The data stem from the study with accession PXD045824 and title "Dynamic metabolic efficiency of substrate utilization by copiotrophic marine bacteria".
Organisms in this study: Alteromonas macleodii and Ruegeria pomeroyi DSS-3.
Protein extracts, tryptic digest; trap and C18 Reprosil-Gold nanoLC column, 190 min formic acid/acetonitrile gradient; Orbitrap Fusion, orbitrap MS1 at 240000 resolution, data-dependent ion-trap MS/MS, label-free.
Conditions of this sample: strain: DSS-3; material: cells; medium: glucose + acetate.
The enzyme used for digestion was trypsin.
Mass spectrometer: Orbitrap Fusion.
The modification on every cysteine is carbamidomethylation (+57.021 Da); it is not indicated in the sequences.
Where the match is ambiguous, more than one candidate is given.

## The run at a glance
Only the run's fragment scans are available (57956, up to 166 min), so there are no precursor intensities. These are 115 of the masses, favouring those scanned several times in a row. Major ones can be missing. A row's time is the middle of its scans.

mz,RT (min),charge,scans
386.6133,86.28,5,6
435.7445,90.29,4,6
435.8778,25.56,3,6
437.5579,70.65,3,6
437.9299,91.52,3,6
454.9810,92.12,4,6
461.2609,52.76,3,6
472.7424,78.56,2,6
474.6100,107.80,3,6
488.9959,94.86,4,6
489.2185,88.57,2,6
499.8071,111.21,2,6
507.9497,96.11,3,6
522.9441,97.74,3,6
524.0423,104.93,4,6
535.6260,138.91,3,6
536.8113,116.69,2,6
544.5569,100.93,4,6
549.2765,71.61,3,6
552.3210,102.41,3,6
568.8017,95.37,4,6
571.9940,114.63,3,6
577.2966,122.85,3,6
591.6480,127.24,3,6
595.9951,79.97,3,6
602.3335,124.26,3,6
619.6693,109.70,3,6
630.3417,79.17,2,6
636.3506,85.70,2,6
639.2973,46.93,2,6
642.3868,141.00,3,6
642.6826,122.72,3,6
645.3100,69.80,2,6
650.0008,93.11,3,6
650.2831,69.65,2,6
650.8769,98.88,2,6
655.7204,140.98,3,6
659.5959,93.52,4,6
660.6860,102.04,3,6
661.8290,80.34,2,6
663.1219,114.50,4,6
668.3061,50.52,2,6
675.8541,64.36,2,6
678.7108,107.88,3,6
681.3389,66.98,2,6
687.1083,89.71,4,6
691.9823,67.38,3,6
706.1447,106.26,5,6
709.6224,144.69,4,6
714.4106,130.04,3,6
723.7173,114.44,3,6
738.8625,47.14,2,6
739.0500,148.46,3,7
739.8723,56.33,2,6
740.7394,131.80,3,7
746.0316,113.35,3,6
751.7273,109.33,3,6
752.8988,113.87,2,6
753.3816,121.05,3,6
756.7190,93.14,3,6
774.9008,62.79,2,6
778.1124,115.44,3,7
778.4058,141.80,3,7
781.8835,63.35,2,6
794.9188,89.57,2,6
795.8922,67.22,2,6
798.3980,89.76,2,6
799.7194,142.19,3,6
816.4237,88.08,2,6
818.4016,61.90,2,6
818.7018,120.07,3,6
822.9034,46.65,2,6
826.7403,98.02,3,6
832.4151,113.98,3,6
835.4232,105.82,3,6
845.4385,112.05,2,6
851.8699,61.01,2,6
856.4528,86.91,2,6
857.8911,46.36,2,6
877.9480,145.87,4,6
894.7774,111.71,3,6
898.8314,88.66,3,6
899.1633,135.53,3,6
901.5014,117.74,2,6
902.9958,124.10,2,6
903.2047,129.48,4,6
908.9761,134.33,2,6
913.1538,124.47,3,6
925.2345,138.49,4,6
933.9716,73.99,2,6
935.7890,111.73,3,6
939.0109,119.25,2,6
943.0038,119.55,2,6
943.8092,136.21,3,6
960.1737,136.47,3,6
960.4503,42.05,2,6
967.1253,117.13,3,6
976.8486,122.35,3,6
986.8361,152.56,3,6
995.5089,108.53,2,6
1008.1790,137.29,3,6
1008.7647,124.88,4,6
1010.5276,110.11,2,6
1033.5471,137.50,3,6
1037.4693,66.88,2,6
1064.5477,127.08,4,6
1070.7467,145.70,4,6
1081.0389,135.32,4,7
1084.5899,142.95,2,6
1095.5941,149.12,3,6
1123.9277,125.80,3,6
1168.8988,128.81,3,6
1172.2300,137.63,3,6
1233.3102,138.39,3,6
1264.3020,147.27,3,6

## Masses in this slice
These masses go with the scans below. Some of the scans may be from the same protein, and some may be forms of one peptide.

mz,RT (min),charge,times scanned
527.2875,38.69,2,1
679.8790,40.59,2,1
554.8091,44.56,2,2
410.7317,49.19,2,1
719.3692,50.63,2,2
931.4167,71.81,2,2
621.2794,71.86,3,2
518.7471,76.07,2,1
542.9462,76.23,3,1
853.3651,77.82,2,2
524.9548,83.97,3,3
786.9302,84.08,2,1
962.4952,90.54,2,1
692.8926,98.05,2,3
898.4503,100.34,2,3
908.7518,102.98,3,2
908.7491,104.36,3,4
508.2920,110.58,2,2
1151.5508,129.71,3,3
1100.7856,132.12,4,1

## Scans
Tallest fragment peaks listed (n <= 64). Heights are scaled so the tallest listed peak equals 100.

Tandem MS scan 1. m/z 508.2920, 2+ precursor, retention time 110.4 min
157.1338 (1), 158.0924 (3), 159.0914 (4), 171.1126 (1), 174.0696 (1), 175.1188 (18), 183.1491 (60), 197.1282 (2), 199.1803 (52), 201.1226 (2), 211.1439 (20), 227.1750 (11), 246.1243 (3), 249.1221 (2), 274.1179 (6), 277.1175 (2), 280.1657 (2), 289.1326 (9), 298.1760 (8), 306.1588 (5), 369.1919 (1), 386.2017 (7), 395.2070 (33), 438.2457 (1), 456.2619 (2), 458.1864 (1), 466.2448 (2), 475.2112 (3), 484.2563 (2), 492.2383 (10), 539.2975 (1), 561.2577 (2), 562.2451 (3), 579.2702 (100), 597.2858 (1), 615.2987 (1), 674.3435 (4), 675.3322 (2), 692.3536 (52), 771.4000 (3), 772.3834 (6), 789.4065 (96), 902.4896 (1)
Top hit: LLPLSWMR
Conf.: 99%
Alternative assignments: none
Source protein: Cytochrome c domain-containing protein (SPOA0039, Q5LLJ8)
Peak labels:
y4	579.27
y6	789.41
LP-CO internal	183.15
a2	199.18
y5	692.35
y6^2+	395.21
LP internal	211.14
y1	175.12
b2	227.18
y3	492.24
y2-NH3	289.13
PLS internal	298.18
y6-H2O^2+	386.20
SW internal	274.12
y6-NH3	772.38
y2	306.16
y5-H2O	674.34
W immonium	159.09
y6-H2O	771.40
y4-NH3	562.25
y1-NH3	158.09
SW-CO internal	246.12
y3-NH3	475.21
PLSW internal	484.26
y5-NH3	675.33
LS internal	201.12
PLS-H2O internal	280.17
y4-H2O	561.26
y7	902.49
PLSWM internal	615.30

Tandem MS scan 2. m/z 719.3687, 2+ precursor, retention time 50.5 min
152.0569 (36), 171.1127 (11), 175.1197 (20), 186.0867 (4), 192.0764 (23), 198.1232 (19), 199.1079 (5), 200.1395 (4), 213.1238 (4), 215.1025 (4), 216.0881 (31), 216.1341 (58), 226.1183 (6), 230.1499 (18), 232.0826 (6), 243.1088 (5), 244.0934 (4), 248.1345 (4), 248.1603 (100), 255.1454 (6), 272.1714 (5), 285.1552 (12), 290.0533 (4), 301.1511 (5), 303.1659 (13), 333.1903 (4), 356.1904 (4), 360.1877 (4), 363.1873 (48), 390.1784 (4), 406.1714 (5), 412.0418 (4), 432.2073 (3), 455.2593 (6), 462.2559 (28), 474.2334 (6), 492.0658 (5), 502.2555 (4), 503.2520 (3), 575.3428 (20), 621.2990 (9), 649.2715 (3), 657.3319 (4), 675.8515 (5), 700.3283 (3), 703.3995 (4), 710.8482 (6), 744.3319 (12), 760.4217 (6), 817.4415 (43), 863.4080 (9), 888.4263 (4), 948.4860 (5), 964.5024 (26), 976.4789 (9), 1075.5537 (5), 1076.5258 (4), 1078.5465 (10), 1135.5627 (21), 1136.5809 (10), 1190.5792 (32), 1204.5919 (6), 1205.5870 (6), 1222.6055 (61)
Top hit: SKSGNFGGQLVDTK
Conf.: 99%
Alternative assignments: none
Source protein: Cytochrome c domain-containing protein (SPOA0039, Q5LLJ8)
Peak labels:
y2	248.16
y12	1222.61
b2	216.13
y3	363.19
y8	817.44
b12	1190.58
y4	462.26
y9	964.50
y5	575.34
b2-H2O	198.12
y2-H2O	230.15
b3	303.17
b3-H2O	285.16
y10	1078.55
b9	863.41
b10	976.48
b6	621.30
b5	474.23
y7	760.42
y12-NH3	1205.59
y12-H2O	1204.59
y13^2+	675.85
b2-NH3	199.11
GGQ internal	243.11
b11	1075.55
SGNF internal	406.17
a10	948.49
GGQL internal	356.19
VD internal	215.10
FGGQ internal	390.18
GQ internal	186.09
y6	703.40
b4	360.19
b9^2+	432.21

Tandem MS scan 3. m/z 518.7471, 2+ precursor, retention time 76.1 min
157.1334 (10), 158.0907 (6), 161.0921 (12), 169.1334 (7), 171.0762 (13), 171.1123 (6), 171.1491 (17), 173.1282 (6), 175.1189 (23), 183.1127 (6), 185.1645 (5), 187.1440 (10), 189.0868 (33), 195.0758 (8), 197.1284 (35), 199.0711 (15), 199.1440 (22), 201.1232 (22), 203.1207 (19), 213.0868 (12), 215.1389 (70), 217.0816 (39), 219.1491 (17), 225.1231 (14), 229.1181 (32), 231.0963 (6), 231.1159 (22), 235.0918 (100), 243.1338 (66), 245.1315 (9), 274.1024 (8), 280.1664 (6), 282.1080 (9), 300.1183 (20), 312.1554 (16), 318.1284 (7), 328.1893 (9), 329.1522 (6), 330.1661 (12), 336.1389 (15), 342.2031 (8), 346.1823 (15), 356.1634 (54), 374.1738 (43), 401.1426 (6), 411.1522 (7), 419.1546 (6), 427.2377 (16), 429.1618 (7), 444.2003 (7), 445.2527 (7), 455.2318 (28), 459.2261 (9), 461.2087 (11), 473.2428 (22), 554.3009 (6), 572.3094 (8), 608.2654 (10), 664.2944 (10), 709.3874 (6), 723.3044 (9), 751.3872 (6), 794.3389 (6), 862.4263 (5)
Top hit: ELMVVETSE
Conf.: 99%
Alternative assignments: none
Source protein: DUF1330 domain-containing protein (SPO2032, Q5LRU2)
Peak labels:
y2	235.09
a2	215.14
b2	243.13
b3-H2O	356.16
b3	374.17
y2-H2O	217.08
TS internal	189.09
VE internal	229.12
b4-H2O	455.23
b4	473.24
MV internal	231.12
VE-CO internal	201.12
VV internal	199.14
MV-CO internal	203.12
VV-CO internal	171.15
VET-H2O internal	312.16
y3	336.14
a3	346.18
b2-H2O	225.12
TS-H2O internal	171.08
TS-CO internal	161.09
ET-H2O internal	213.09
VET internal	330.17
LM internal	245.13
MVVE internal	459.23
b5	572.31
y3-H2O	318.13
ET internal	231.10
b5-H2O	554.30

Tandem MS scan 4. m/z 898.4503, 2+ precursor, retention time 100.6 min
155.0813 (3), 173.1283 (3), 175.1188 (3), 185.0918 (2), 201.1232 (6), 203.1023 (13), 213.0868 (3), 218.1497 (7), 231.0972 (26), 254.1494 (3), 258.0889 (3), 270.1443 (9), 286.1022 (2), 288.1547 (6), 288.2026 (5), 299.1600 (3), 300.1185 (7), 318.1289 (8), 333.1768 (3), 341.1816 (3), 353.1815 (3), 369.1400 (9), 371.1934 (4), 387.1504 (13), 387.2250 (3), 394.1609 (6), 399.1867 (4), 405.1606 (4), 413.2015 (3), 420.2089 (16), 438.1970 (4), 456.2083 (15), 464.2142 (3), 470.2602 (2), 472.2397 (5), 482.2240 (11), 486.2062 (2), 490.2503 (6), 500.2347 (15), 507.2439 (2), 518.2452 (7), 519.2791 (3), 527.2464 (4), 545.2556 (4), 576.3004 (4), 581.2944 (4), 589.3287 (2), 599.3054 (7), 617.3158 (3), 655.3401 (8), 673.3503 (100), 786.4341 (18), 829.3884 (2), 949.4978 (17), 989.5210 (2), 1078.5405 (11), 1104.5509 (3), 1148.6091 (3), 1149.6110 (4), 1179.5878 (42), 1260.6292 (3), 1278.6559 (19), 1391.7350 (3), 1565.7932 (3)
Top hit: TESSLVTEYLPGVSDAK
Conf.: 99%
Alternative assignments: none
Source protein: Cytochrome c domain-containing protein (SPOA0039, Q5LLJ8)
Peak labels:
y7	673.35
y11	1179.59
b2	231.10
y12	1278.66
y8	786.43
y9	949.50
y4	420.21
PGVSD internal	456.21
b5-H2O	500.23
b4-H2O	387.15
a2	203.10
y10	1078.54
SSL-H2O internal	270.14
b3	318.13
y7-H2O	655.34
y2	218.15
b5	518.25
b6-H2O	599.31
b3-H2O	300.12
a5	490.25
TEY internal	394.16
y2-NH3	201.12
SSL internal	288.15
y6	576.30
b4	405.16
y11-H2O^2+	581.29
PGVSDA internal	527.25
PGV internal	254.15
y3	333.18
y13	1391.74
b6	617.32
y5	519.28
b2-H2O	213.09
SSLV internal	387.23
PG internal	155.08
PGVS internal	341.18
y15	1565.79
TEYL internal	507.24
b8-H2O	829.39

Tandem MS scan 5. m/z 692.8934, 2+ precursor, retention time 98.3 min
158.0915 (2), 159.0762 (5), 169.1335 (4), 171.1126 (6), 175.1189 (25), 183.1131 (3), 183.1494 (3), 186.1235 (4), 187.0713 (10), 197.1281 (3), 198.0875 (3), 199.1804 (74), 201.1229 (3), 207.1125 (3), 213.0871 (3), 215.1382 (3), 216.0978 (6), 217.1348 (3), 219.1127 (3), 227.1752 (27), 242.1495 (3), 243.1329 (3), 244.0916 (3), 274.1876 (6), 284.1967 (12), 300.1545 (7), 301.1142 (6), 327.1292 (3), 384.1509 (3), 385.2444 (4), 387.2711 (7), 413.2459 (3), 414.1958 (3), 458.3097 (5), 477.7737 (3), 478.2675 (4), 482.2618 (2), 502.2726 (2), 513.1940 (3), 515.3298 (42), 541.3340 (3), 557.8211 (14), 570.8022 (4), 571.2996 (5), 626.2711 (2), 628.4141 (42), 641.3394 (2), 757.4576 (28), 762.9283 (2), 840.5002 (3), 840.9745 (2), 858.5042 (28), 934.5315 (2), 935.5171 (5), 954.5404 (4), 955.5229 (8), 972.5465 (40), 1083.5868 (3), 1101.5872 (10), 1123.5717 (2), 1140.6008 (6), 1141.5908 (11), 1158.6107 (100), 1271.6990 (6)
Top hit: LLGENTELGALVR
Conf.: 99%
Alternative assignments: none
Source protein: Cytochrome c domain-containing protein (SPOA0039, Q5LLJ8)
Peak labels:
y11	1158.61
a2	199.18
y6	628.41
y5	515.33
y9	972.55
y8	858.50
y7	757.46
b2	227.18
y1	175.12
b3	284.20
y11-NH3	1141.59
GE internal	187.07
y10	1101.59
y9-NH3	955.52
LGE internal	300.15
y3	387.27
LG internal	171.11
y11-H2O	1140.60
y2	274.19
GEN internal	301.11
NT internal	216.10
y12	1271.70
y4	458.31
y11-NH3^2+	571.30
GE-CO internal	159.08
y9-NH3^2+	478.27
y9-H2O	954.54
y11-H2O^2+	570.80
y9-H2O^2+	477.77
LGA internal	242.15
y8-H2O	840.50
LGEN internal	414.20
NT-H2O internal	198.09
EN internal	244.09
EL-CO internal	215.14
y10-H2O	1083.59
EL internal	243.13
y1-NH3	158.09

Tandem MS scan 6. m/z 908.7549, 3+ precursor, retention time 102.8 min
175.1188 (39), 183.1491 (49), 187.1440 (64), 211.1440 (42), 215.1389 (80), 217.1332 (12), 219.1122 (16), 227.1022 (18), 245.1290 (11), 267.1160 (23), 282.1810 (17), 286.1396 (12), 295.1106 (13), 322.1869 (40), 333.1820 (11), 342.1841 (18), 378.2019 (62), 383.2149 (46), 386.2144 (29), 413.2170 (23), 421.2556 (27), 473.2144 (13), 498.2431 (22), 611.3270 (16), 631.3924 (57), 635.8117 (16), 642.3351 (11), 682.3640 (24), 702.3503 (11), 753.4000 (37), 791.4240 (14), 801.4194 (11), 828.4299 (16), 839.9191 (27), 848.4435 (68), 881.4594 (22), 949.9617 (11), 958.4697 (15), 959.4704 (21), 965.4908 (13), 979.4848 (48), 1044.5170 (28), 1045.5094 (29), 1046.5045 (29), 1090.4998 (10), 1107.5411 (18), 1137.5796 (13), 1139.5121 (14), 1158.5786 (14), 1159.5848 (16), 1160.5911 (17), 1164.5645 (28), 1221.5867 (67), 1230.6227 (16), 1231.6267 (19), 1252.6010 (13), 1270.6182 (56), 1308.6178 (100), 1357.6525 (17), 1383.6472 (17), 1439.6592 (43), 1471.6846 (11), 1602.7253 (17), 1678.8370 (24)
Top hit: FPSVEAAVECYNSPEYQAALDHAR
Conf.: 90%
Alternative assignments: none
Source protein: DUF1330 domain-containing protein (SPO2032, Q5LRU2)
Peak labels:
y11	1270.62
y3	383.21
y1	175.12
y7	753.40
y9	1044.52
y6	682.36
b4-H2O	413.22
y4	498.24
y8	881.46
y12	1357.65
y11^2+	635.81
y5	611.33
y11-H2O	1252.60
a2	217.13
y13	1471.68
b7	702.35
b2	245.13
b8	801.42
Likely interfering peptide: TLYMSGGQMGCPIVFR [z=2] - b2 215.14, y2 322.19, b3 378.20, y3 421.26, y5 631.39, y6 791.42, y7 848.44, y8 979.48, y9 1107.54, y10 1164.56, y11 1221.59, y12 1308.62, y13 1439.66, y14 1602.73

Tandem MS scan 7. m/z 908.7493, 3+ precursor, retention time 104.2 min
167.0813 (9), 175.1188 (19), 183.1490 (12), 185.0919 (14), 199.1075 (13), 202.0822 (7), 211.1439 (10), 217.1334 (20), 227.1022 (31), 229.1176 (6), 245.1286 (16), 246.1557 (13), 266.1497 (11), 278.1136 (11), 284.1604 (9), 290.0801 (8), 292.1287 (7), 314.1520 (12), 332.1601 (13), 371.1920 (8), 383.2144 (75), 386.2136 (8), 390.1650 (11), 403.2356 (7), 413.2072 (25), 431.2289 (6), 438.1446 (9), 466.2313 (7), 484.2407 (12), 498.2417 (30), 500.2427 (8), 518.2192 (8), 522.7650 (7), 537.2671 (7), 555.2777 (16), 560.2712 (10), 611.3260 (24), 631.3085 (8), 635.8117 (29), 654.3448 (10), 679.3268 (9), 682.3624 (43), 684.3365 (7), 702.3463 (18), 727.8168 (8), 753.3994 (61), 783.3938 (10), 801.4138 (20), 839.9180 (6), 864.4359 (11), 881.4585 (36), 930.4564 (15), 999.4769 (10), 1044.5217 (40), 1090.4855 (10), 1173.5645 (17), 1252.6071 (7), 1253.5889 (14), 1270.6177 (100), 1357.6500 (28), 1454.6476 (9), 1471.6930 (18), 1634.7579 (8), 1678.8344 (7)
Same precursor as scan 6. Shared peaks include scan 6's y6, y7, y8, y9, y11, y11^2+, y12 and y13.
Top hit: FPSVEAAVECYNSPEYQAALDHAR
Conf.: 95%
Alternative assignments: none
Source protein: DUF1330 domain-containing protein (SPO2032, Q5LRU2)
Peak labels:
y11	1270.62
y3	383.21
y7	753.40
y6	682.36
y9	1044.52
y8	881.46
PE internal	227.10
y4	498.24
y11^2+	635.81
y12	1357.65
y5	611.33
a2	217.13
b8	801.41
y1	175.12
y13	1471.69
b7	702.35
y10	1173.56
b2	245.13
PSVEAA internal	555.28
b9	930.46
PS internal	185.09
y11-NH3	1253.59
y2	246.16
b3	332.16
PE-CO internal	199.11
b3-H2O	314.15
PSVEA internal	484.24
PSV-H2O internal	266.15
y8-NH3	864.44
YN internal	278.11
PEY internal	390.17
b10	1090.49
b5	560.27
y12^2+	679.33
CYN internal	438.14
PSV internal	284.16
PS-H2O internal	167.08
VEAA internal	371.19
b6	631.31
EC internal	290.08
y14	1634.76
y11-H2O	1252.61
a4	403.24
b7-H2O	684.34
y9^2+	522.77
NS internal	202.08
YQ internal	292.13
b4	431.23
VE internal	229.12

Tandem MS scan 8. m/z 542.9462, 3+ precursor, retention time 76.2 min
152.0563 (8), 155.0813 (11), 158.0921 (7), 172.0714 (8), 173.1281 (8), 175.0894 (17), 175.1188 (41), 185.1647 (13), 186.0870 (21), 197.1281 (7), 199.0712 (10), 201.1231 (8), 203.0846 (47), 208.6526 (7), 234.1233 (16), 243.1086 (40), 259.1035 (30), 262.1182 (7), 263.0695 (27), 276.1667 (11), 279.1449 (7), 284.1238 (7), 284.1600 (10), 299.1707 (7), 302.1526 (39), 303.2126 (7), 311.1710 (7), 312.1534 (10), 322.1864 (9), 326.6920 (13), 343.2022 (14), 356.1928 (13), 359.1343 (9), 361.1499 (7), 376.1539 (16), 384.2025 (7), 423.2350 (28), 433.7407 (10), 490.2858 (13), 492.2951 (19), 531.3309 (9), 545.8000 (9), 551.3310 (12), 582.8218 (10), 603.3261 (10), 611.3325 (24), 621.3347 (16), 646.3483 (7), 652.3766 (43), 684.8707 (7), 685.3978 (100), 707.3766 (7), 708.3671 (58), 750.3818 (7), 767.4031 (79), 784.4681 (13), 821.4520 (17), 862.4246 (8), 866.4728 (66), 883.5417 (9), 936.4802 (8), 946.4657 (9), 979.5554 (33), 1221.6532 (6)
Top hit: SGNFGGQLVDTKFTR
Conf.: 99%
Alternative assignments: none
Source protein: Cytochrome c domain-containing protein (SPOA0039, Q5LLJ8)
Peak labels:
y6	767.40
y7	866.47
y5	652.38
y1	175.12
GGQ internal	243.11
y8	979.56
b3	259.10
y3	423.24
y11^2+	611.33
GGQL internal	356.19
y5^2+	326.69
y8^2+	490.29
y4	551.33
y2	276.17
y10^2+	582.82
y7^2+	433.74
y9-NH3^2+	545.80
y12^2+	684.87
FGG internal	262.12
y6^2+	384.20
GQL internal	299.17
y6-NH3	750.38
y1-NH3	158.09
y11	1221.65

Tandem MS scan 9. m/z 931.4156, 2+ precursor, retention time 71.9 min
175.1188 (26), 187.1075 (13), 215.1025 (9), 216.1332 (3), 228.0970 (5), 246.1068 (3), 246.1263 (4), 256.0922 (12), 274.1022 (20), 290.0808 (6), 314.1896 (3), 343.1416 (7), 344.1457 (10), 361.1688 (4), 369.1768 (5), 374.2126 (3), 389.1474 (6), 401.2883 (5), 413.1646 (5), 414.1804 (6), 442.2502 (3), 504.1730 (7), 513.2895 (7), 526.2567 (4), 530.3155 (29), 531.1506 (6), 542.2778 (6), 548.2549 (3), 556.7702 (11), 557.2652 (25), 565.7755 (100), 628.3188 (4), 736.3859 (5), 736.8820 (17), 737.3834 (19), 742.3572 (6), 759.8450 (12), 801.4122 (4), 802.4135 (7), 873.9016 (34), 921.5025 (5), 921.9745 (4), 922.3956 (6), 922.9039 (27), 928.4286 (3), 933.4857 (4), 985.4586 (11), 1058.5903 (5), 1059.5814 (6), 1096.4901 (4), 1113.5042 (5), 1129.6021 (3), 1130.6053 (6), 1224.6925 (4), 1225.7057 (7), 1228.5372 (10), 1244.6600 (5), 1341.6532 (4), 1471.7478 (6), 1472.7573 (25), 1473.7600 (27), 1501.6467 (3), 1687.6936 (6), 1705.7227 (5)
Top hit: DVECLDQGWNDAQRR
Conf.: 99%
Alternative assignments: none
Source protein: Cytochrome c domain-containing protein (SPOA0039, Q5LLJ8)
Peak labels:
y9^2+	565.78
y14^2+	873.90
y4	530.32
precursor-NH3^2+	922.90
y1	175.12
y9-NH3^2+	557.27
a2	187.11
y12^2+	759.85
y9-H2O^2+	556.77
y8-NH3	985.46
y10-NH3	1228.54
b3	344.15
b2	215.10
y4-NH3	513.29
b4	504.17
y6-NH3	742.36
EC internal	290.08
VEC internal	389.15
y5-NH3	628.32
y2-NH3	314.19
y12-NH3	1501.65
y7-NH3	928.43
y3-NH3	442.25

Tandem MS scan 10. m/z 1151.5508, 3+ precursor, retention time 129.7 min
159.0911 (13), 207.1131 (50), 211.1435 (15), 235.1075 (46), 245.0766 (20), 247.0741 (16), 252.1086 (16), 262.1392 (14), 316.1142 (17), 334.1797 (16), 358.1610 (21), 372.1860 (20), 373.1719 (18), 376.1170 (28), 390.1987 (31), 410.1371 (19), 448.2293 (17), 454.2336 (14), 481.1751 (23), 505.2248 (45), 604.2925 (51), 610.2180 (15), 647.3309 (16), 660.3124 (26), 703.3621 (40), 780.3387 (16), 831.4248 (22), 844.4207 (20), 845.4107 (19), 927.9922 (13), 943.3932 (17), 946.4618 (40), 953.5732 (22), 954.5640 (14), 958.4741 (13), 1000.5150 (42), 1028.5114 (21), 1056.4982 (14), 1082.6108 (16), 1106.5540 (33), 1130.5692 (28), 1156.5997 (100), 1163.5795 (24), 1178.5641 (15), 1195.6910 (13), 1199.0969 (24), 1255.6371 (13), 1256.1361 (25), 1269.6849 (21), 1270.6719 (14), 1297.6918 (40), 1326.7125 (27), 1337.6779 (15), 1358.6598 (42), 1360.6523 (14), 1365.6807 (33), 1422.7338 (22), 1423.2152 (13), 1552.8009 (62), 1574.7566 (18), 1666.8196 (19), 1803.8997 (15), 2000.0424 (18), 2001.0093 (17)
Top hit: AYMDELGYIANPDPVHNPEGLPLGWVVDQDK
Conf.: 99%
Alternative assignments: none
Source protein: Cytochrome c domain-containing protein (SPOA0039, Q5LLJ8)
Peak labels:
y10	1156.60
y14	1552.80
y5	604.29
a2	207.11
b2	235.11
y4	505.22
y18^2+	1000.52
y8	946.46
y6	703.36
y25^2+	1365.68
y20^2+	1106.55
y3	390.20
MDE internal	376.12
y12	1326.71
PDPVHN internal	660.31
y23^2+ 13C	1256.14
y22^2+	1199.10
y21^2+	1163.58
b4	481.18
y11	1269.68
DEL internal	358.16
y3-H2O	372.19
DE internal	245.08
YMD internal	410.14
y3-NH3	373.17
PVHN internal	448.23
b8	943.39
MD internal	247.07
HN internal	252.11
LP internal	211.14
b5	610.22
y16	1803.90
y2	262.14
W immonium	159.09
y23^2+	1255.64

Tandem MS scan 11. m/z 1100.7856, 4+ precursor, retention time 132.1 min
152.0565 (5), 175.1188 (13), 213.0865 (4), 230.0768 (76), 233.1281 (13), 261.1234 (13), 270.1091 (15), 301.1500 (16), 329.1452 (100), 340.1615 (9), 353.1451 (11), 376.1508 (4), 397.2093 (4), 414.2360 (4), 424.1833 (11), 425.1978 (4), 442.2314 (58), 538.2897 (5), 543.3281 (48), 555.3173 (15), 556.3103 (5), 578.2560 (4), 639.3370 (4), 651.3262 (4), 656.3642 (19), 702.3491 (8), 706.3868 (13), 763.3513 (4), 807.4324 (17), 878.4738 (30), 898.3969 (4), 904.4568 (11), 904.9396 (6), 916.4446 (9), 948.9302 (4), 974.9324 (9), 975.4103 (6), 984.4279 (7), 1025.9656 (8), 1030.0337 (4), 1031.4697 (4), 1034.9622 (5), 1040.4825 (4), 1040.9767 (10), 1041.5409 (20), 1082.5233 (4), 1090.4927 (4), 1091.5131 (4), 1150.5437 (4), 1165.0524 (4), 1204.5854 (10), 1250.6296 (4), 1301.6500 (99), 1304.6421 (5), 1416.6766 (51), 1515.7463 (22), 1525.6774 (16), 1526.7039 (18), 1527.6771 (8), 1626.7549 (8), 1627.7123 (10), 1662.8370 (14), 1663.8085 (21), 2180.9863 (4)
Top hit: no peptide assigned

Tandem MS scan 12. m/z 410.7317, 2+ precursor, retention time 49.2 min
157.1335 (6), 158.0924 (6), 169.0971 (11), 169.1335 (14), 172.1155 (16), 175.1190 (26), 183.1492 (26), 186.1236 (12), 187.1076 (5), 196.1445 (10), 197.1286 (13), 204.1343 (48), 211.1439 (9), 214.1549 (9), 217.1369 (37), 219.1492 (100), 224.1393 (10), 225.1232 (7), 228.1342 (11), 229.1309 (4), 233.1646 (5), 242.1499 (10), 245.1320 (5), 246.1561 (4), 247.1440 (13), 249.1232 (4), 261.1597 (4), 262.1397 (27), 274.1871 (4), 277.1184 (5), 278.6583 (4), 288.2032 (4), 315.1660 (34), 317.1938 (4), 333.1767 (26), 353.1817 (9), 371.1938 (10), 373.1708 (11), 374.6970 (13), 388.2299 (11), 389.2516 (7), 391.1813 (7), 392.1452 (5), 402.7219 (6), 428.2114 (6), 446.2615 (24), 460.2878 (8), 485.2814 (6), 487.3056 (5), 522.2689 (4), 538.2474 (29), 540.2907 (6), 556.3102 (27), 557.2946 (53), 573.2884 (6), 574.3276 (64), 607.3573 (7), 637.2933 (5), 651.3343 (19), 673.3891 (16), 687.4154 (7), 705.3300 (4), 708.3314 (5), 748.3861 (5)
Top hit: FVQLEGK
Conf.: 99%
Alternative assignments: none
Source protein: DUF1330 domain-containing protein (SPO2032, Q5LRU2)
Peak labels:
a2	219.15
y5-NH3	557.29
y2	204.13
y3-H2O	315.17
y5-H2O	556.31
y3	333.18
y4	446.26
y6	673.39
b2	247.14
y2-H2O	186.12
VQ internal	228.13
QL internal	242.15
QLE internal	371.19
QLE-H2O internal	353.18
QL-CO internal	214.15
QLEG internal	428.21
y2-NH3	187.11
b2-H2O	229.13
y5-H2O^2+	278.66

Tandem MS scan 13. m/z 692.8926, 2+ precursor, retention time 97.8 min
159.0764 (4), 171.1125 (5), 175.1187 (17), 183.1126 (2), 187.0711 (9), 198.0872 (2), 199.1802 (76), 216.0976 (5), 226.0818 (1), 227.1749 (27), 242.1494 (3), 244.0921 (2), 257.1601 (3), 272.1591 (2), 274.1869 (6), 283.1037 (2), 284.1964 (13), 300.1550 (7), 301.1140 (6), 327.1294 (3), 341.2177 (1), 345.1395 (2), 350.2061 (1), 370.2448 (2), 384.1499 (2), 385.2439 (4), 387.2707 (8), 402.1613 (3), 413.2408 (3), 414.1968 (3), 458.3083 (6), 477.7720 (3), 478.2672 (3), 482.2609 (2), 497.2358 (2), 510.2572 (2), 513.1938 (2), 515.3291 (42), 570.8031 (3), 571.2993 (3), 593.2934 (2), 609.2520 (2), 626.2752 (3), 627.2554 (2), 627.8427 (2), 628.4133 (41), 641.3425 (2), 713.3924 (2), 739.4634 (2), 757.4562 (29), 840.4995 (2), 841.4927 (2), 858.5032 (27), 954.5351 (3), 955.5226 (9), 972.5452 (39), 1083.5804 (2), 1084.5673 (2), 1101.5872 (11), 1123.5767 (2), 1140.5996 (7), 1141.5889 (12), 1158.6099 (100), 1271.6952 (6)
Same precursor as scan 5. Shared peaks include scan 5's y5, y6, y7, y8, y9, y10, y11 and y12.
Top hit: LLGENTELGALVR
Conf.: 99%
Alternative assignments: none
Source protein: Cytochrome c domain-containing protein (SPOA0039, Q5LLJ8)
Peak labels:
y11	1158.61
a2	199.18
y5	515.33
y6	628.41
y9	972.55
y7	757.46
b2	227.17
y8	858.50
y1	175.12
b3	284.20
y11-NH3	1141.59
y10	1101.59
y9-NH3	955.52
GE internal	187.07
y3	387.27
LGE internal	300.16
y11-H2O	1140.60
GEN internal	301.11
y2	274.19
y12	1271.70
y4	458.31
NT internal	216.10
LG internal	171.11
GE-CO internal	159.08
a4	385.24
y9-NH3^2+	478.27
y11-NH3^2+	571.30
y9-H2O	954.54
b4	413.24
LGA internal	242.15
y9-H2O^2+	477.77
LGEN internal	414.20
ENT-H2O internal	327.13
y2-NH3	257.16
y11-H2O^2+	570.80
GENT internal	402.16
y12-NH3^2+	627.84
EN internal	244.09
y8-H2O	840.50
NT-H2O internal	198.09
ENT internal	345.14
y10-NH3	1084.57
y10-H2O	1083.58
y3-NH3	370.24
GEN-H2O internal	283.10
b5-NH3	510.26
GALV internal	341.22
EN-H2O internal	226.08

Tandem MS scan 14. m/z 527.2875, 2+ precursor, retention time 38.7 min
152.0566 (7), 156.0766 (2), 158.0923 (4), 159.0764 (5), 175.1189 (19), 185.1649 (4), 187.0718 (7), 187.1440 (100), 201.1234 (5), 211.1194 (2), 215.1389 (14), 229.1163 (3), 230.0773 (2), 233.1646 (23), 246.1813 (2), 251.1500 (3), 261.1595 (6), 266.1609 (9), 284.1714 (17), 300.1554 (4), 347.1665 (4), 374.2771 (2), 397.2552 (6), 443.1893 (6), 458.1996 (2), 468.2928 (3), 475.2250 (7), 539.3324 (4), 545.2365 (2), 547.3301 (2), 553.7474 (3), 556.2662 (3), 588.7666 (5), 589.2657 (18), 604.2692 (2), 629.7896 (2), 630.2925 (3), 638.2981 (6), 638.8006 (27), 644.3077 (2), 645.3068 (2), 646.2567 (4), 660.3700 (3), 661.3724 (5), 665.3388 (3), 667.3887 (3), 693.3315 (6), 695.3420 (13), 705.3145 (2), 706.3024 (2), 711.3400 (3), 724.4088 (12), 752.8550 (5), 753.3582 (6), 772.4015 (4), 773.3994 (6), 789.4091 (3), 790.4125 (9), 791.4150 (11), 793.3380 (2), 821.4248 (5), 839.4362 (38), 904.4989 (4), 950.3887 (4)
Top hit: TIDGGAAALHK
Conf.: 99%
Alternative assignments: none
Source protein: Shikimate kinase (aroK, Q5LSY0)
Peak labels:
a2	187.14
y9	839.44
y2	284.17
b2	215.14
y8	724.41
y2-H2O	266.16
y3	397.26
y9-H2O	821.42
y5	539.33
y4	468.29
y7	667.39
DGG internal	230.08

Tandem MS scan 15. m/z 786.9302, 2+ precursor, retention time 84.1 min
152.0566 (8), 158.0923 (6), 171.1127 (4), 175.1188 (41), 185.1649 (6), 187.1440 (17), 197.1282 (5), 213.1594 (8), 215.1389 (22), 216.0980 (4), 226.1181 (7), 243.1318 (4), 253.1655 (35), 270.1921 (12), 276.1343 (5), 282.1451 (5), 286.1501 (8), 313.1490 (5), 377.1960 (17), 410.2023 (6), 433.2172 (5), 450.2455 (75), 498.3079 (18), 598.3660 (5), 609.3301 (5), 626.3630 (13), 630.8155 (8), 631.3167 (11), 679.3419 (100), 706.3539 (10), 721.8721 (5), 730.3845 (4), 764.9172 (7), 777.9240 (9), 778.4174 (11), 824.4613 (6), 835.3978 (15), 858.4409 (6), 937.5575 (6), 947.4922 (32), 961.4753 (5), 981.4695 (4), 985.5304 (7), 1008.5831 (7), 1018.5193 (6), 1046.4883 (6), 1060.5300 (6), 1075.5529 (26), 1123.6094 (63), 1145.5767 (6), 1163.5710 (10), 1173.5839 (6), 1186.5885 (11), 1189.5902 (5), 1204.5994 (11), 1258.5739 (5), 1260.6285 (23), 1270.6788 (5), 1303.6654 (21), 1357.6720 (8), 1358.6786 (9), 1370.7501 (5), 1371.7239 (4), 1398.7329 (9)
Top hit: LRVEGAPTLADFQR
Conf.: 99%
Alternative assignments: none
Source protein: Cytochrome c domain-containing protein (SPOA0039, Q5LLJ8)
Peak labels:
y3	450.25
b11	1123.61
y1	175.12
b2-NH3	253.17
y8	947.49
y10	1075.55
y12	1303.67
b4	498.31
b6	626.36
b2	270.19
y11	1204.60
precursor-NH3^2+	778.42
y11-H2O	1186.59
precursor-H2O^2+	777.92
b13	1398.73
y2-NH3	286.15
b10	1008.58
GAP internal	226.12
y1-NH3	158.09
b8	824.46
b12	1270.68
a6	598.37
FQ internal	276.13
y13-NH3^2+	721.87
y3-NH3	433.22
a13	1370.75
b6-NH3	609.33
y13^2+	730.38
Likely interfering peptide: TLPPSQIETIDMAR [z=2] - b2 215.14, y3 377.20, y6 706.35, y7 835.40, y10 1163.57, y11 1260.63, y12 1357.67

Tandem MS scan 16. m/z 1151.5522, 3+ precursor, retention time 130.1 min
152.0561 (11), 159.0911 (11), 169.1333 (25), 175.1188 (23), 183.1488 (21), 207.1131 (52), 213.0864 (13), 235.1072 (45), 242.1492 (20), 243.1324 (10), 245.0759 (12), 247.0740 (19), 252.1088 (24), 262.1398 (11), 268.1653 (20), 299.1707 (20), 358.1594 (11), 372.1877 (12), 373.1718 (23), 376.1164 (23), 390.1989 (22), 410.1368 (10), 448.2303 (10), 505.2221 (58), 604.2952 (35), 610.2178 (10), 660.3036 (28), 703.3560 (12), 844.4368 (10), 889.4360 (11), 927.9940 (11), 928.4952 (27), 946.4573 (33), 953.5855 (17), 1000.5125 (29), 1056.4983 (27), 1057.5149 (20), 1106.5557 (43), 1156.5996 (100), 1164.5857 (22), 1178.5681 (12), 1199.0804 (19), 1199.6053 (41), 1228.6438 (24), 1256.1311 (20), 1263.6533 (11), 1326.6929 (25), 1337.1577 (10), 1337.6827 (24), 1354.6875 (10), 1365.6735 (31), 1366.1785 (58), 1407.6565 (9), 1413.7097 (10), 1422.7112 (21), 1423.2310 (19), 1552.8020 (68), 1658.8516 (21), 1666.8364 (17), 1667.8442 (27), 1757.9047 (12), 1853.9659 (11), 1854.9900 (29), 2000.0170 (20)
Same precursor as scan 10 and at about the same time. Recurring here: scan 10's y8, y10, y12, y14, y18^2+, y20^2+, y22^2+ and y25^2+.
Top hit: AYMDELGYIANPDPVHNPEGLPLGWVVDQDK
Conf.: 99%
Alternative assignments: none
Source protein: Cytochrome c domain-containing protein (SPOA0039, Q5LLJ8)
Peak labels:
y10	1156.60
y14	1552.80
y25^2+ 13C	1366.18
y4	505.22
a2	207.11
b2	235.11
y20^2+	1106.56
y5	604.30
y8	946.46
y25^2+	1365.67
y18^2+	1000.51
PDPVHN internal	660.30
y15 13C	1667.84
y12	1326.69
HN internal	252.11
y3-NH3	373.17
MDE internal	376.12
y3	390.20
IAN internal	299.17
y18	2000.02
GLP internal	268.17
y22^2+	1199.08
MD internal	247.07
y15	1666.84
PD internal	213.09
y3-H2O	372.19
DE internal	245.08
y6	703.36
W immonium	159.09
DEL internal	358.16
y2	262.14
y7	889.44
y24^2+	1337.16
EL internal	243.13
b5	610.22
PVHN internal	448.23
YMD internal	410.14
y26-NH3^2+	1413.71

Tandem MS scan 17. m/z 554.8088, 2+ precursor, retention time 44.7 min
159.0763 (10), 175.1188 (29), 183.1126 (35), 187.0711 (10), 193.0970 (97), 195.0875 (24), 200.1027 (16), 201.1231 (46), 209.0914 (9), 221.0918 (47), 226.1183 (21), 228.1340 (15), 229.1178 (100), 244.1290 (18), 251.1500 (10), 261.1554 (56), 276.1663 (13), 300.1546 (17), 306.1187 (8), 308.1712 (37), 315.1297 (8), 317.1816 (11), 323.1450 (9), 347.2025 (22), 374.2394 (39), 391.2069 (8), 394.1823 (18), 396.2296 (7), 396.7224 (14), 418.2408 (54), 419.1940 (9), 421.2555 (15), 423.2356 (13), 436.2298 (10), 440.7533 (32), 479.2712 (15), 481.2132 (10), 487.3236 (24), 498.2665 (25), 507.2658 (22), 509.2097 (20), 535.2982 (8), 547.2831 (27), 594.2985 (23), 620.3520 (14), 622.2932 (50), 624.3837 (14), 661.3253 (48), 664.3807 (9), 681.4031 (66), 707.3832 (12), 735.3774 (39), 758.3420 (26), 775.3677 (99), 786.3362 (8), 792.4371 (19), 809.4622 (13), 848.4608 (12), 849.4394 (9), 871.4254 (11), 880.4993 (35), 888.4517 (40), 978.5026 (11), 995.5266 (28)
Top hit: LDAQGHILNK
Conf.: 99%
Alternative assignments: none
Source protein: Cytochrome c domain-containing protein (SPOA0039, Q5LLJ8)
Peak labels:
b2	229.12
y6	681.40
y2	261.16
b6	622.29
a2	201.12
y3	374.24
b7	735.38
GHI internal	308.17
y8	880.50
y8^2+	440.75
y9	995.53
y9^2+	498.27
GH internal	195.09
y4	487.32
a6	594.30
y7-NH3	792.44
AQGH internal	394.18
y2-NH3	244.13
b3	300.15
AQ internal	200.10
GHIL internal	421.26
LN internal	228.13
y7-NH3^2+	396.72
y5	624.38
y7	809.46
b8	848.46
a7	707.38
y9-NH3	978.50
DA-CO internal	159.08
DA internal	187.07
HI internal	251.15
QGHI internal	436.23
QGH internal	323.15
y6-NH3	664.38
DAQ internal	315.13
Likely interfering peptide: GYLNNEAATR [z=2] - y1 175.12, b2 221.09, y2 276.17, y3 347.20, y4 418.24, y5 547.28, y6 661.33, y7 775.37, y8 888.45

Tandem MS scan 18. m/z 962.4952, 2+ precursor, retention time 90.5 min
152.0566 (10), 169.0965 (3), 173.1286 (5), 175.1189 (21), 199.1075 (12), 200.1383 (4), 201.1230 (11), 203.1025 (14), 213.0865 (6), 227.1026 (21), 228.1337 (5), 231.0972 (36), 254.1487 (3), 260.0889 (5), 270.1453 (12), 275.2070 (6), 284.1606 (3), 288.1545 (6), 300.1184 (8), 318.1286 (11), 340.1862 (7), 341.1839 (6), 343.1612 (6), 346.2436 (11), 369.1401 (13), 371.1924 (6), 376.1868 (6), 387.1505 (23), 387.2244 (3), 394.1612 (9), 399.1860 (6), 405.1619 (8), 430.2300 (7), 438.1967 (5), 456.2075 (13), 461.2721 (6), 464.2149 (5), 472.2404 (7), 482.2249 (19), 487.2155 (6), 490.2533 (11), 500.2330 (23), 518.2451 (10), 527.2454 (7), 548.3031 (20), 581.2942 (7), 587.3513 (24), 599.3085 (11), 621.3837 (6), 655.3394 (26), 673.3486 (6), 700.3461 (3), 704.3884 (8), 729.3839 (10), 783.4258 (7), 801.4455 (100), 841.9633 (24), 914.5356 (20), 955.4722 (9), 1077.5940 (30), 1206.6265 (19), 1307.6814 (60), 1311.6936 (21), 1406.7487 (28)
Compared with scan 4, this peptide measures about 128.09 Da heavier. Shared peaks include that scan's b2, b3, b4 and b5. Moved by the same mass: that scan's y2 to 346.24 (y3 here), y3 to 461.27 (y4 here), y4 to 548.30 (y5 here), y6 to 704.39 (y7 here), y7 to 801.45 (y8 here).
Top hit: TESSLVTEYLPGVSDAKK
Conf.: 99%
Alternative assignments: none
Source protein: Cytochrome c domain-containing protein (SPOA0039, Q5LLJ8)
Peak labels:
y8	801.45
y12	1307.68
b2	231.10
y10	1077.59
y13	1406.75
b4-H2O	387.15
b5-H2O	500.23
y5	548.30
y9	914.54
y11	1206.63
a2	203.10
PGVSD internal	456.21
SSL-H2O internal	270.15
y3	346.24
a5	490.25
b6-H2O	599.31
b3	318.13
SL internal	201.12
b5	518.25
TEY internal	394.16
y7	704.39
b3-H2O	300.12
b4	405.16
PGVSDA internal	527.25
b2-H2O	213.09
SSL internal	288.15
y2	275.21
y4	461.27
PGVS internal	341.18
SL-CO internal	173.13
AK internal	200.14
SSLV internal	387.22
b7-H2O	700.35
PGV internal	254.15

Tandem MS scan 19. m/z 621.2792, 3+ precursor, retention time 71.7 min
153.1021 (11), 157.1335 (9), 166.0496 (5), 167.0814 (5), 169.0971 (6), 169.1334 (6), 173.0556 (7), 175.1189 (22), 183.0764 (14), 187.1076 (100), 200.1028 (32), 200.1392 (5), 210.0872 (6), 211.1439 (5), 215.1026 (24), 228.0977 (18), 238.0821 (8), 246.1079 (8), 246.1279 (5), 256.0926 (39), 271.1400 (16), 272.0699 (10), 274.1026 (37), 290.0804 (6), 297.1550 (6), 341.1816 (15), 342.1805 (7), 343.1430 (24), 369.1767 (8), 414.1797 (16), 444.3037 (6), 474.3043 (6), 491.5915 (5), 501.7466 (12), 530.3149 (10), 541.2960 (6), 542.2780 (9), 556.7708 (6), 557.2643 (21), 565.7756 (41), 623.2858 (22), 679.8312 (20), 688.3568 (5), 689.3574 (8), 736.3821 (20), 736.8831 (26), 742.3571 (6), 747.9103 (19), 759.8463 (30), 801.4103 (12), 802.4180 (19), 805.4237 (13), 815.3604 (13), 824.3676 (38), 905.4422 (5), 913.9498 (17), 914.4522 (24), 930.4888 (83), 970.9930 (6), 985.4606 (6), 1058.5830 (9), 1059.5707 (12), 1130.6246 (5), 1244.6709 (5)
The same neutral mass as scan 9, at another charge and at about the same time. Recurring here: scan 9's b2, y1, y4, y9^2+ and y12^2+.
Top hit: DVECLDQGWNDAQRR
Conf.: 99%
Alternative assignments: none
Source protein: Cytochrome c domain-containing protein (SPOA0039, Q5LLJ8)
Peak labels:
a2	187.11
y9^2+	565.78
y13^2+	824.37
y12^2+	759.85
b2	215.10
y1	175.12
y10^2+	623.29
y9-NH3^2+	557.26
y11^2+	679.83
y13-H2O^2+	815.36
y8^2+	501.75
y4	530.31
y9-H2O^2+	556.77
y8-NH3	985.46
y6-NH3	742.36

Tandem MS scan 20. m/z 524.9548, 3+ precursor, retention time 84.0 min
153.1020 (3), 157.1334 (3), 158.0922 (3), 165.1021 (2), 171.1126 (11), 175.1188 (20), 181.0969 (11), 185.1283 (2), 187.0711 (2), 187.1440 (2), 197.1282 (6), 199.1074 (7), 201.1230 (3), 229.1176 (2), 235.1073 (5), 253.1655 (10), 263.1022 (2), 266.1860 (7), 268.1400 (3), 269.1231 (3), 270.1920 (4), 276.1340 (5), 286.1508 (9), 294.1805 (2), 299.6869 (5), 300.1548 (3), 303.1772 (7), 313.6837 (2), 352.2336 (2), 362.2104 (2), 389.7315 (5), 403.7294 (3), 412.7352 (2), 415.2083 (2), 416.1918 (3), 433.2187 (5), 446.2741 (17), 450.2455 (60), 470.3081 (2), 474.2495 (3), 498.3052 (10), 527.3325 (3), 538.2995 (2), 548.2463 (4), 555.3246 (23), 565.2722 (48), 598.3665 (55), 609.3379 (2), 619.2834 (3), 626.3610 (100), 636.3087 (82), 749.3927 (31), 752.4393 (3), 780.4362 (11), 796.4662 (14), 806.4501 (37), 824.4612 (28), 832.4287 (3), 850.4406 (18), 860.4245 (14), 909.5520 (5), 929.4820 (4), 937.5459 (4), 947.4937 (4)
Same neutral mass as scan 15, in a different charge state and at about the same time. Recurring here: that scan's b2, b4, b6, b8, y1, y3 and y8.
Top hit: LRVEGAPTLADFQR
Conf.: 99%
Alternative assignments: none
Source protein: Cytochrome c domain-containing protein (SPOA0039, Q5LLJ8)
Peak labels:
b6	626.36
y5	636.31
y3	450.25
a6	598.37
y4	565.27
b8-H2O	806.45
y6	749.39
b8	824.46
b5	555.32
y1	175.12
y7	850.44
a8	796.47
PT-H2O internal	181.10
PT-CO internal	171.11
b2-NH3	253.17
b4	498.31
y2-NH3	286.15
y2	303.18
PT internal	199.11
FQ internal	276.13
a9	909.55
y3-NH3	433.22
DF-CO internal	235.11
y8-H2O	929.48
b2	270.19
y8	947.49
b9	937.55
y4-NH3	548.25
y1-NH3	158.09
LA-CO internal	157.13
VE-CO internal	201.12
y5-NH3	619.28
y8^2+	474.25
y7-H2O	832.43
b8-H2O^2+	403.73
a5	527.33
LAD internal	300.15
b7^2+	362.21
LA internal	185.13
b6-NH3	609.34
a4	470.31
b8^2+	412.74
b3-NH3	352.23
EG internal	187.07
DF internal	263.10
b6^2+	313.68
VE internal	229.12
b5-NH3	538.30

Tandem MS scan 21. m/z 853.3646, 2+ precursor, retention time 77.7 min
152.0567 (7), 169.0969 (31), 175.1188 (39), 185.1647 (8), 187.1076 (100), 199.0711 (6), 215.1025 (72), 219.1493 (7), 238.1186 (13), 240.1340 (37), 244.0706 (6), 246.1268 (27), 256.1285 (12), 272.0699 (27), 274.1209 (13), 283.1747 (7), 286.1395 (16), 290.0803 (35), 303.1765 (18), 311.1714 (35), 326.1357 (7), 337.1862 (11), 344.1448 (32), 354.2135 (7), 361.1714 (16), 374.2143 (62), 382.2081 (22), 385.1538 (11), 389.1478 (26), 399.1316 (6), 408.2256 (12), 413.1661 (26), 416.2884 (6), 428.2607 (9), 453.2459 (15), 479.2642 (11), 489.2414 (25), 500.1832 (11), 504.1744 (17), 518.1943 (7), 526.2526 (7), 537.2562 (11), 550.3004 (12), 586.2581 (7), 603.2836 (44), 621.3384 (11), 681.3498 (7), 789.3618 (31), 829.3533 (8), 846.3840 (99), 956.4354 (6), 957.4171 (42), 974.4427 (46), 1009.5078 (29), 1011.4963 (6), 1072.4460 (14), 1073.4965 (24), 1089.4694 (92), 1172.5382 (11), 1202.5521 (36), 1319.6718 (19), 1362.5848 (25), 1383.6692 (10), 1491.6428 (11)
Against scan 19, this peptide measures about 156.10 Da lighter. The peaks in common include that scan's b2 and y1. Moved by the same mass: scan 19's y4 to 374.21 (y3 here).
Top hit: DVECLDQGWNDAQR
Conf.: 99%
Alternative assignments: none
Source protein: Cytochrome c domain-containing protein (SPOA0039, Q5LLJ8)
Peak labels:
a2	187.11
y7	846.38
y9	1089.47
b2	215.10
y3	374.21
y8	974.44
y5	603.28
y8-NH3	957.42
y1	175.12
y10	1202.55
EC internal	290.08
b3	344.14
y6	789.36
EC-H2O internal	272.07
CL-CO internal	246.13
VEC internal	389.15
y11	1362.58
y4	489.24
y2	303.18
b4	504.17
y9-NH3	1072.45
CL internal	274.12
y7-NH3	829.35
b3-H2O	326.14
y5-NH3	586.26
ECLD internal	518.19
y8-H2O	956.44

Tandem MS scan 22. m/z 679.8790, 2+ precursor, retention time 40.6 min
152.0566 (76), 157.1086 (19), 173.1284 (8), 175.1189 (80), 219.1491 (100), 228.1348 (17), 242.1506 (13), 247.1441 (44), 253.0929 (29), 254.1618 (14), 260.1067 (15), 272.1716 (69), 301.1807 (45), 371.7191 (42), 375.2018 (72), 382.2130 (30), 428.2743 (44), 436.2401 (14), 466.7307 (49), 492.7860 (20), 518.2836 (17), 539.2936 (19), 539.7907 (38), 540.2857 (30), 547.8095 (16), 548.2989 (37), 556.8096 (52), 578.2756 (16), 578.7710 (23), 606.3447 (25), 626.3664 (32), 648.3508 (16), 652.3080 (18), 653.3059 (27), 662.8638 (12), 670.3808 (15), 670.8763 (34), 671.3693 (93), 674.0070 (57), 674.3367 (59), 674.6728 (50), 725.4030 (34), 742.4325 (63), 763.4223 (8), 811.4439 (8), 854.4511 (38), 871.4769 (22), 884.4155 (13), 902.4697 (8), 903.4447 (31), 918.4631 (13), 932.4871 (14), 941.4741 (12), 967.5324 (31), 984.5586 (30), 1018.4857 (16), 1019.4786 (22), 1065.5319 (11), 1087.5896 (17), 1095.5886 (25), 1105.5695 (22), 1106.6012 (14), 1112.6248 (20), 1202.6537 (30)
Compared with scan 12, this peptide measures about 538.29 Da heavier. Shared peaks include that scan's b2. Moved by the same mass: that scan's y2 to 742.43 (y6 here), y3 to 871.48 (y7 here), y4 to 984.56 (y8 here).
Top hit: FVQLEGKERPR
Conf.: 99%
Alternative assignments: none
Source protein: DUF1330 domain-containing protein (SPO2032, Q5LRU2)
Peak labels:
a2	219.15
precursor-NH3^2+	671.37
y1	175.12
b3	375.20
y2	272.17
y6	742.43
y9^2+	556.81
y3	428.27
b2	247.14
y6^2+	371.72
y7-NH3	854.45
y9-NH3^2+	548.30
y6-NH3	725.40
precursor-H2O^2+	670.88
y8-NH3	967.53
y4-NH3	540.29
y8	984.56
y9-NH3	1095.59
y10^2+	606.34
y7	871.48
y9	1112.62
y8^2+	492.79
y1-H2O	157.11
VQ internal	228.13
b9	1087.59
y9-H2O^2+	547.81
y2-H2O	254.16
y7^2+	436.24
QL internal	242.15

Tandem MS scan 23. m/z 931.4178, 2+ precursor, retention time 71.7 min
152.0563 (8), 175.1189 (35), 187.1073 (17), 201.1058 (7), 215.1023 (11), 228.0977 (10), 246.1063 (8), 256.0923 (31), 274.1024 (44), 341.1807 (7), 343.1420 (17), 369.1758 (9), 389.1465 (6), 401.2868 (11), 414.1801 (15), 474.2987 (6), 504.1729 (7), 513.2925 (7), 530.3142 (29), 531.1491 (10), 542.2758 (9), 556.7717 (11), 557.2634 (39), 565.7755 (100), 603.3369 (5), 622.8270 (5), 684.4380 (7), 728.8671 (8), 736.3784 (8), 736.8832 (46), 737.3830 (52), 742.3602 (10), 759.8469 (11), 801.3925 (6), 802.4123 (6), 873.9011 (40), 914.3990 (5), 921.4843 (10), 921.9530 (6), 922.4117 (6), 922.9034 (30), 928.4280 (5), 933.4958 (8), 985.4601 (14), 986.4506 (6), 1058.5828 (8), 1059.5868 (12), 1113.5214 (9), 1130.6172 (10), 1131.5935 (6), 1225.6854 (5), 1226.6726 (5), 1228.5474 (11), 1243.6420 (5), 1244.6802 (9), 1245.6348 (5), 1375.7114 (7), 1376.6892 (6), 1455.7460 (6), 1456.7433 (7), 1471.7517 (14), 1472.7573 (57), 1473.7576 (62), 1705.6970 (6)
The same precursor as scan 9 and at about the same time. The peaks in common include scan 9's b2, b4, y1, y4, y9^2+, y12^2+ and y14^2+.
Top hit: DVECLDQGWNDAQRR
Conf.: 99%
Alternative assignments: none
Source protein: Cytochrome c domain-containing protein (SPOA0039, Q5LLJ8)
Peak labels:
y9^2+	565.78
y14^2+	873.90
y9-NH3^2+	557.26
y1	175.12
precursor-NH3^2+	922.90
y4	530.31
a2	187.11
y8-NH3	985.46
y9-H2O^2+	556.77
b2	215.10
y12^2+	759.85
y10-NH3	1228.55
y6-NH3	742.36
y9-NH3	1113.52
y4-NH3	513.29
b4	504.17
VEC internal	389.15
precursor-H2O^2+	922.41

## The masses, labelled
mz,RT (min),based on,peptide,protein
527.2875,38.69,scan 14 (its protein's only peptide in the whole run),TIDGGAAALHK,aroK (rests on one peptide)
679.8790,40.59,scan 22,FVQLEGKERPR,DUF1330 domain-containing protein (Q5LRU2)
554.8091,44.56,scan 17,LDAQGHILNK,Cytochrome c domain-containing protein (Q5LLJ8)
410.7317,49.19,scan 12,FVQLEGK,DUF1330 domain-containing protein (Q5LRU2)
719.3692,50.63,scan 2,SKSGNFGGQLVDTK,Cytochrome c domain-containing protein (Q5LLJ8)
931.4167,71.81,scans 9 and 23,DVECLDQGWNDAQRR,Cytochrome c domain-containing protein (Q5LLJ8)
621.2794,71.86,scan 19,DVECLDQGWNDAQRR,Cytochrome c domain-containing protein (Q5LLJ8)
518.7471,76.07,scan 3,ELMVVETSE,DUF1330 domain-containing protein (Q5LRU2)
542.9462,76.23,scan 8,SGNFGGQLVDTKFTR,Cytochrome c domain-containing protein (Q5LLJ8)
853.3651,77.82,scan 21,DVECLDQGWNDAQR,Cytochrome c domain-containing protein (Q5LLJ8)
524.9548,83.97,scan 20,LRVEGAPTLADFQR,Cytochrome c domain-containing protein (Q5LLJ8)
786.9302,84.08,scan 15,LRVEGAPTLADFQR,Cytochrome c domain-containing protein (Q5LLJ8)
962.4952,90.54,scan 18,TESSLVTEYLPGVSDAKK,Cytochrome c domain-containing protein (Q5LLJ8)
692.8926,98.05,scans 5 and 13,LLGENTELGALVR,Cytochrome c domain-containing protein (Q5LLJ8)
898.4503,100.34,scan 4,TESSLVTEYLPGVSDAK,Cytochrome c domain-containing protein (Q5LLJ8)
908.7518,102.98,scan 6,FPSVEAAVECYNSPEYQAALDHAR,DUF1330 domain-containing protein (Q5LRU2)
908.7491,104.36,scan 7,FPSVEAAVECYNSPEYQAALDHAR,DUF1330 domain-containing protein (Q5LRU2)
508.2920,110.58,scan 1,LLPLSWMR,Cytochrome c domain-containing protein (Q5LLJ8)
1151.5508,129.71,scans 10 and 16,AYMDELGYIANPDPVHNPEGLPLGWVVDQDK,Cytochrome c domain-containing protein (Q5LLJ8)
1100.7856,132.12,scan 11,unlabelled,-

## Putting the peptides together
- Scans 1, 2, 4, 5, 8, 9, 10, 13, 15, 16, 17, 18, 19, 20, 21 and 23: 11 peptides of Cytochrome c domain-containing protein (SPOA0039, Q5LLJ8). These scans cover residues 34-48, 59-66, 85-115, 159-172, 241-250, 298-310, 427-443 and 486-503 of its 639 residues.
- Scans 3, 6, 7, 12 and 22: 4 peptides of DUF1330 domain-containing protein (SPO2032, Q5LRU2). These scans cover residues 42-52, 58-81 and 87-95 of its 95 residues.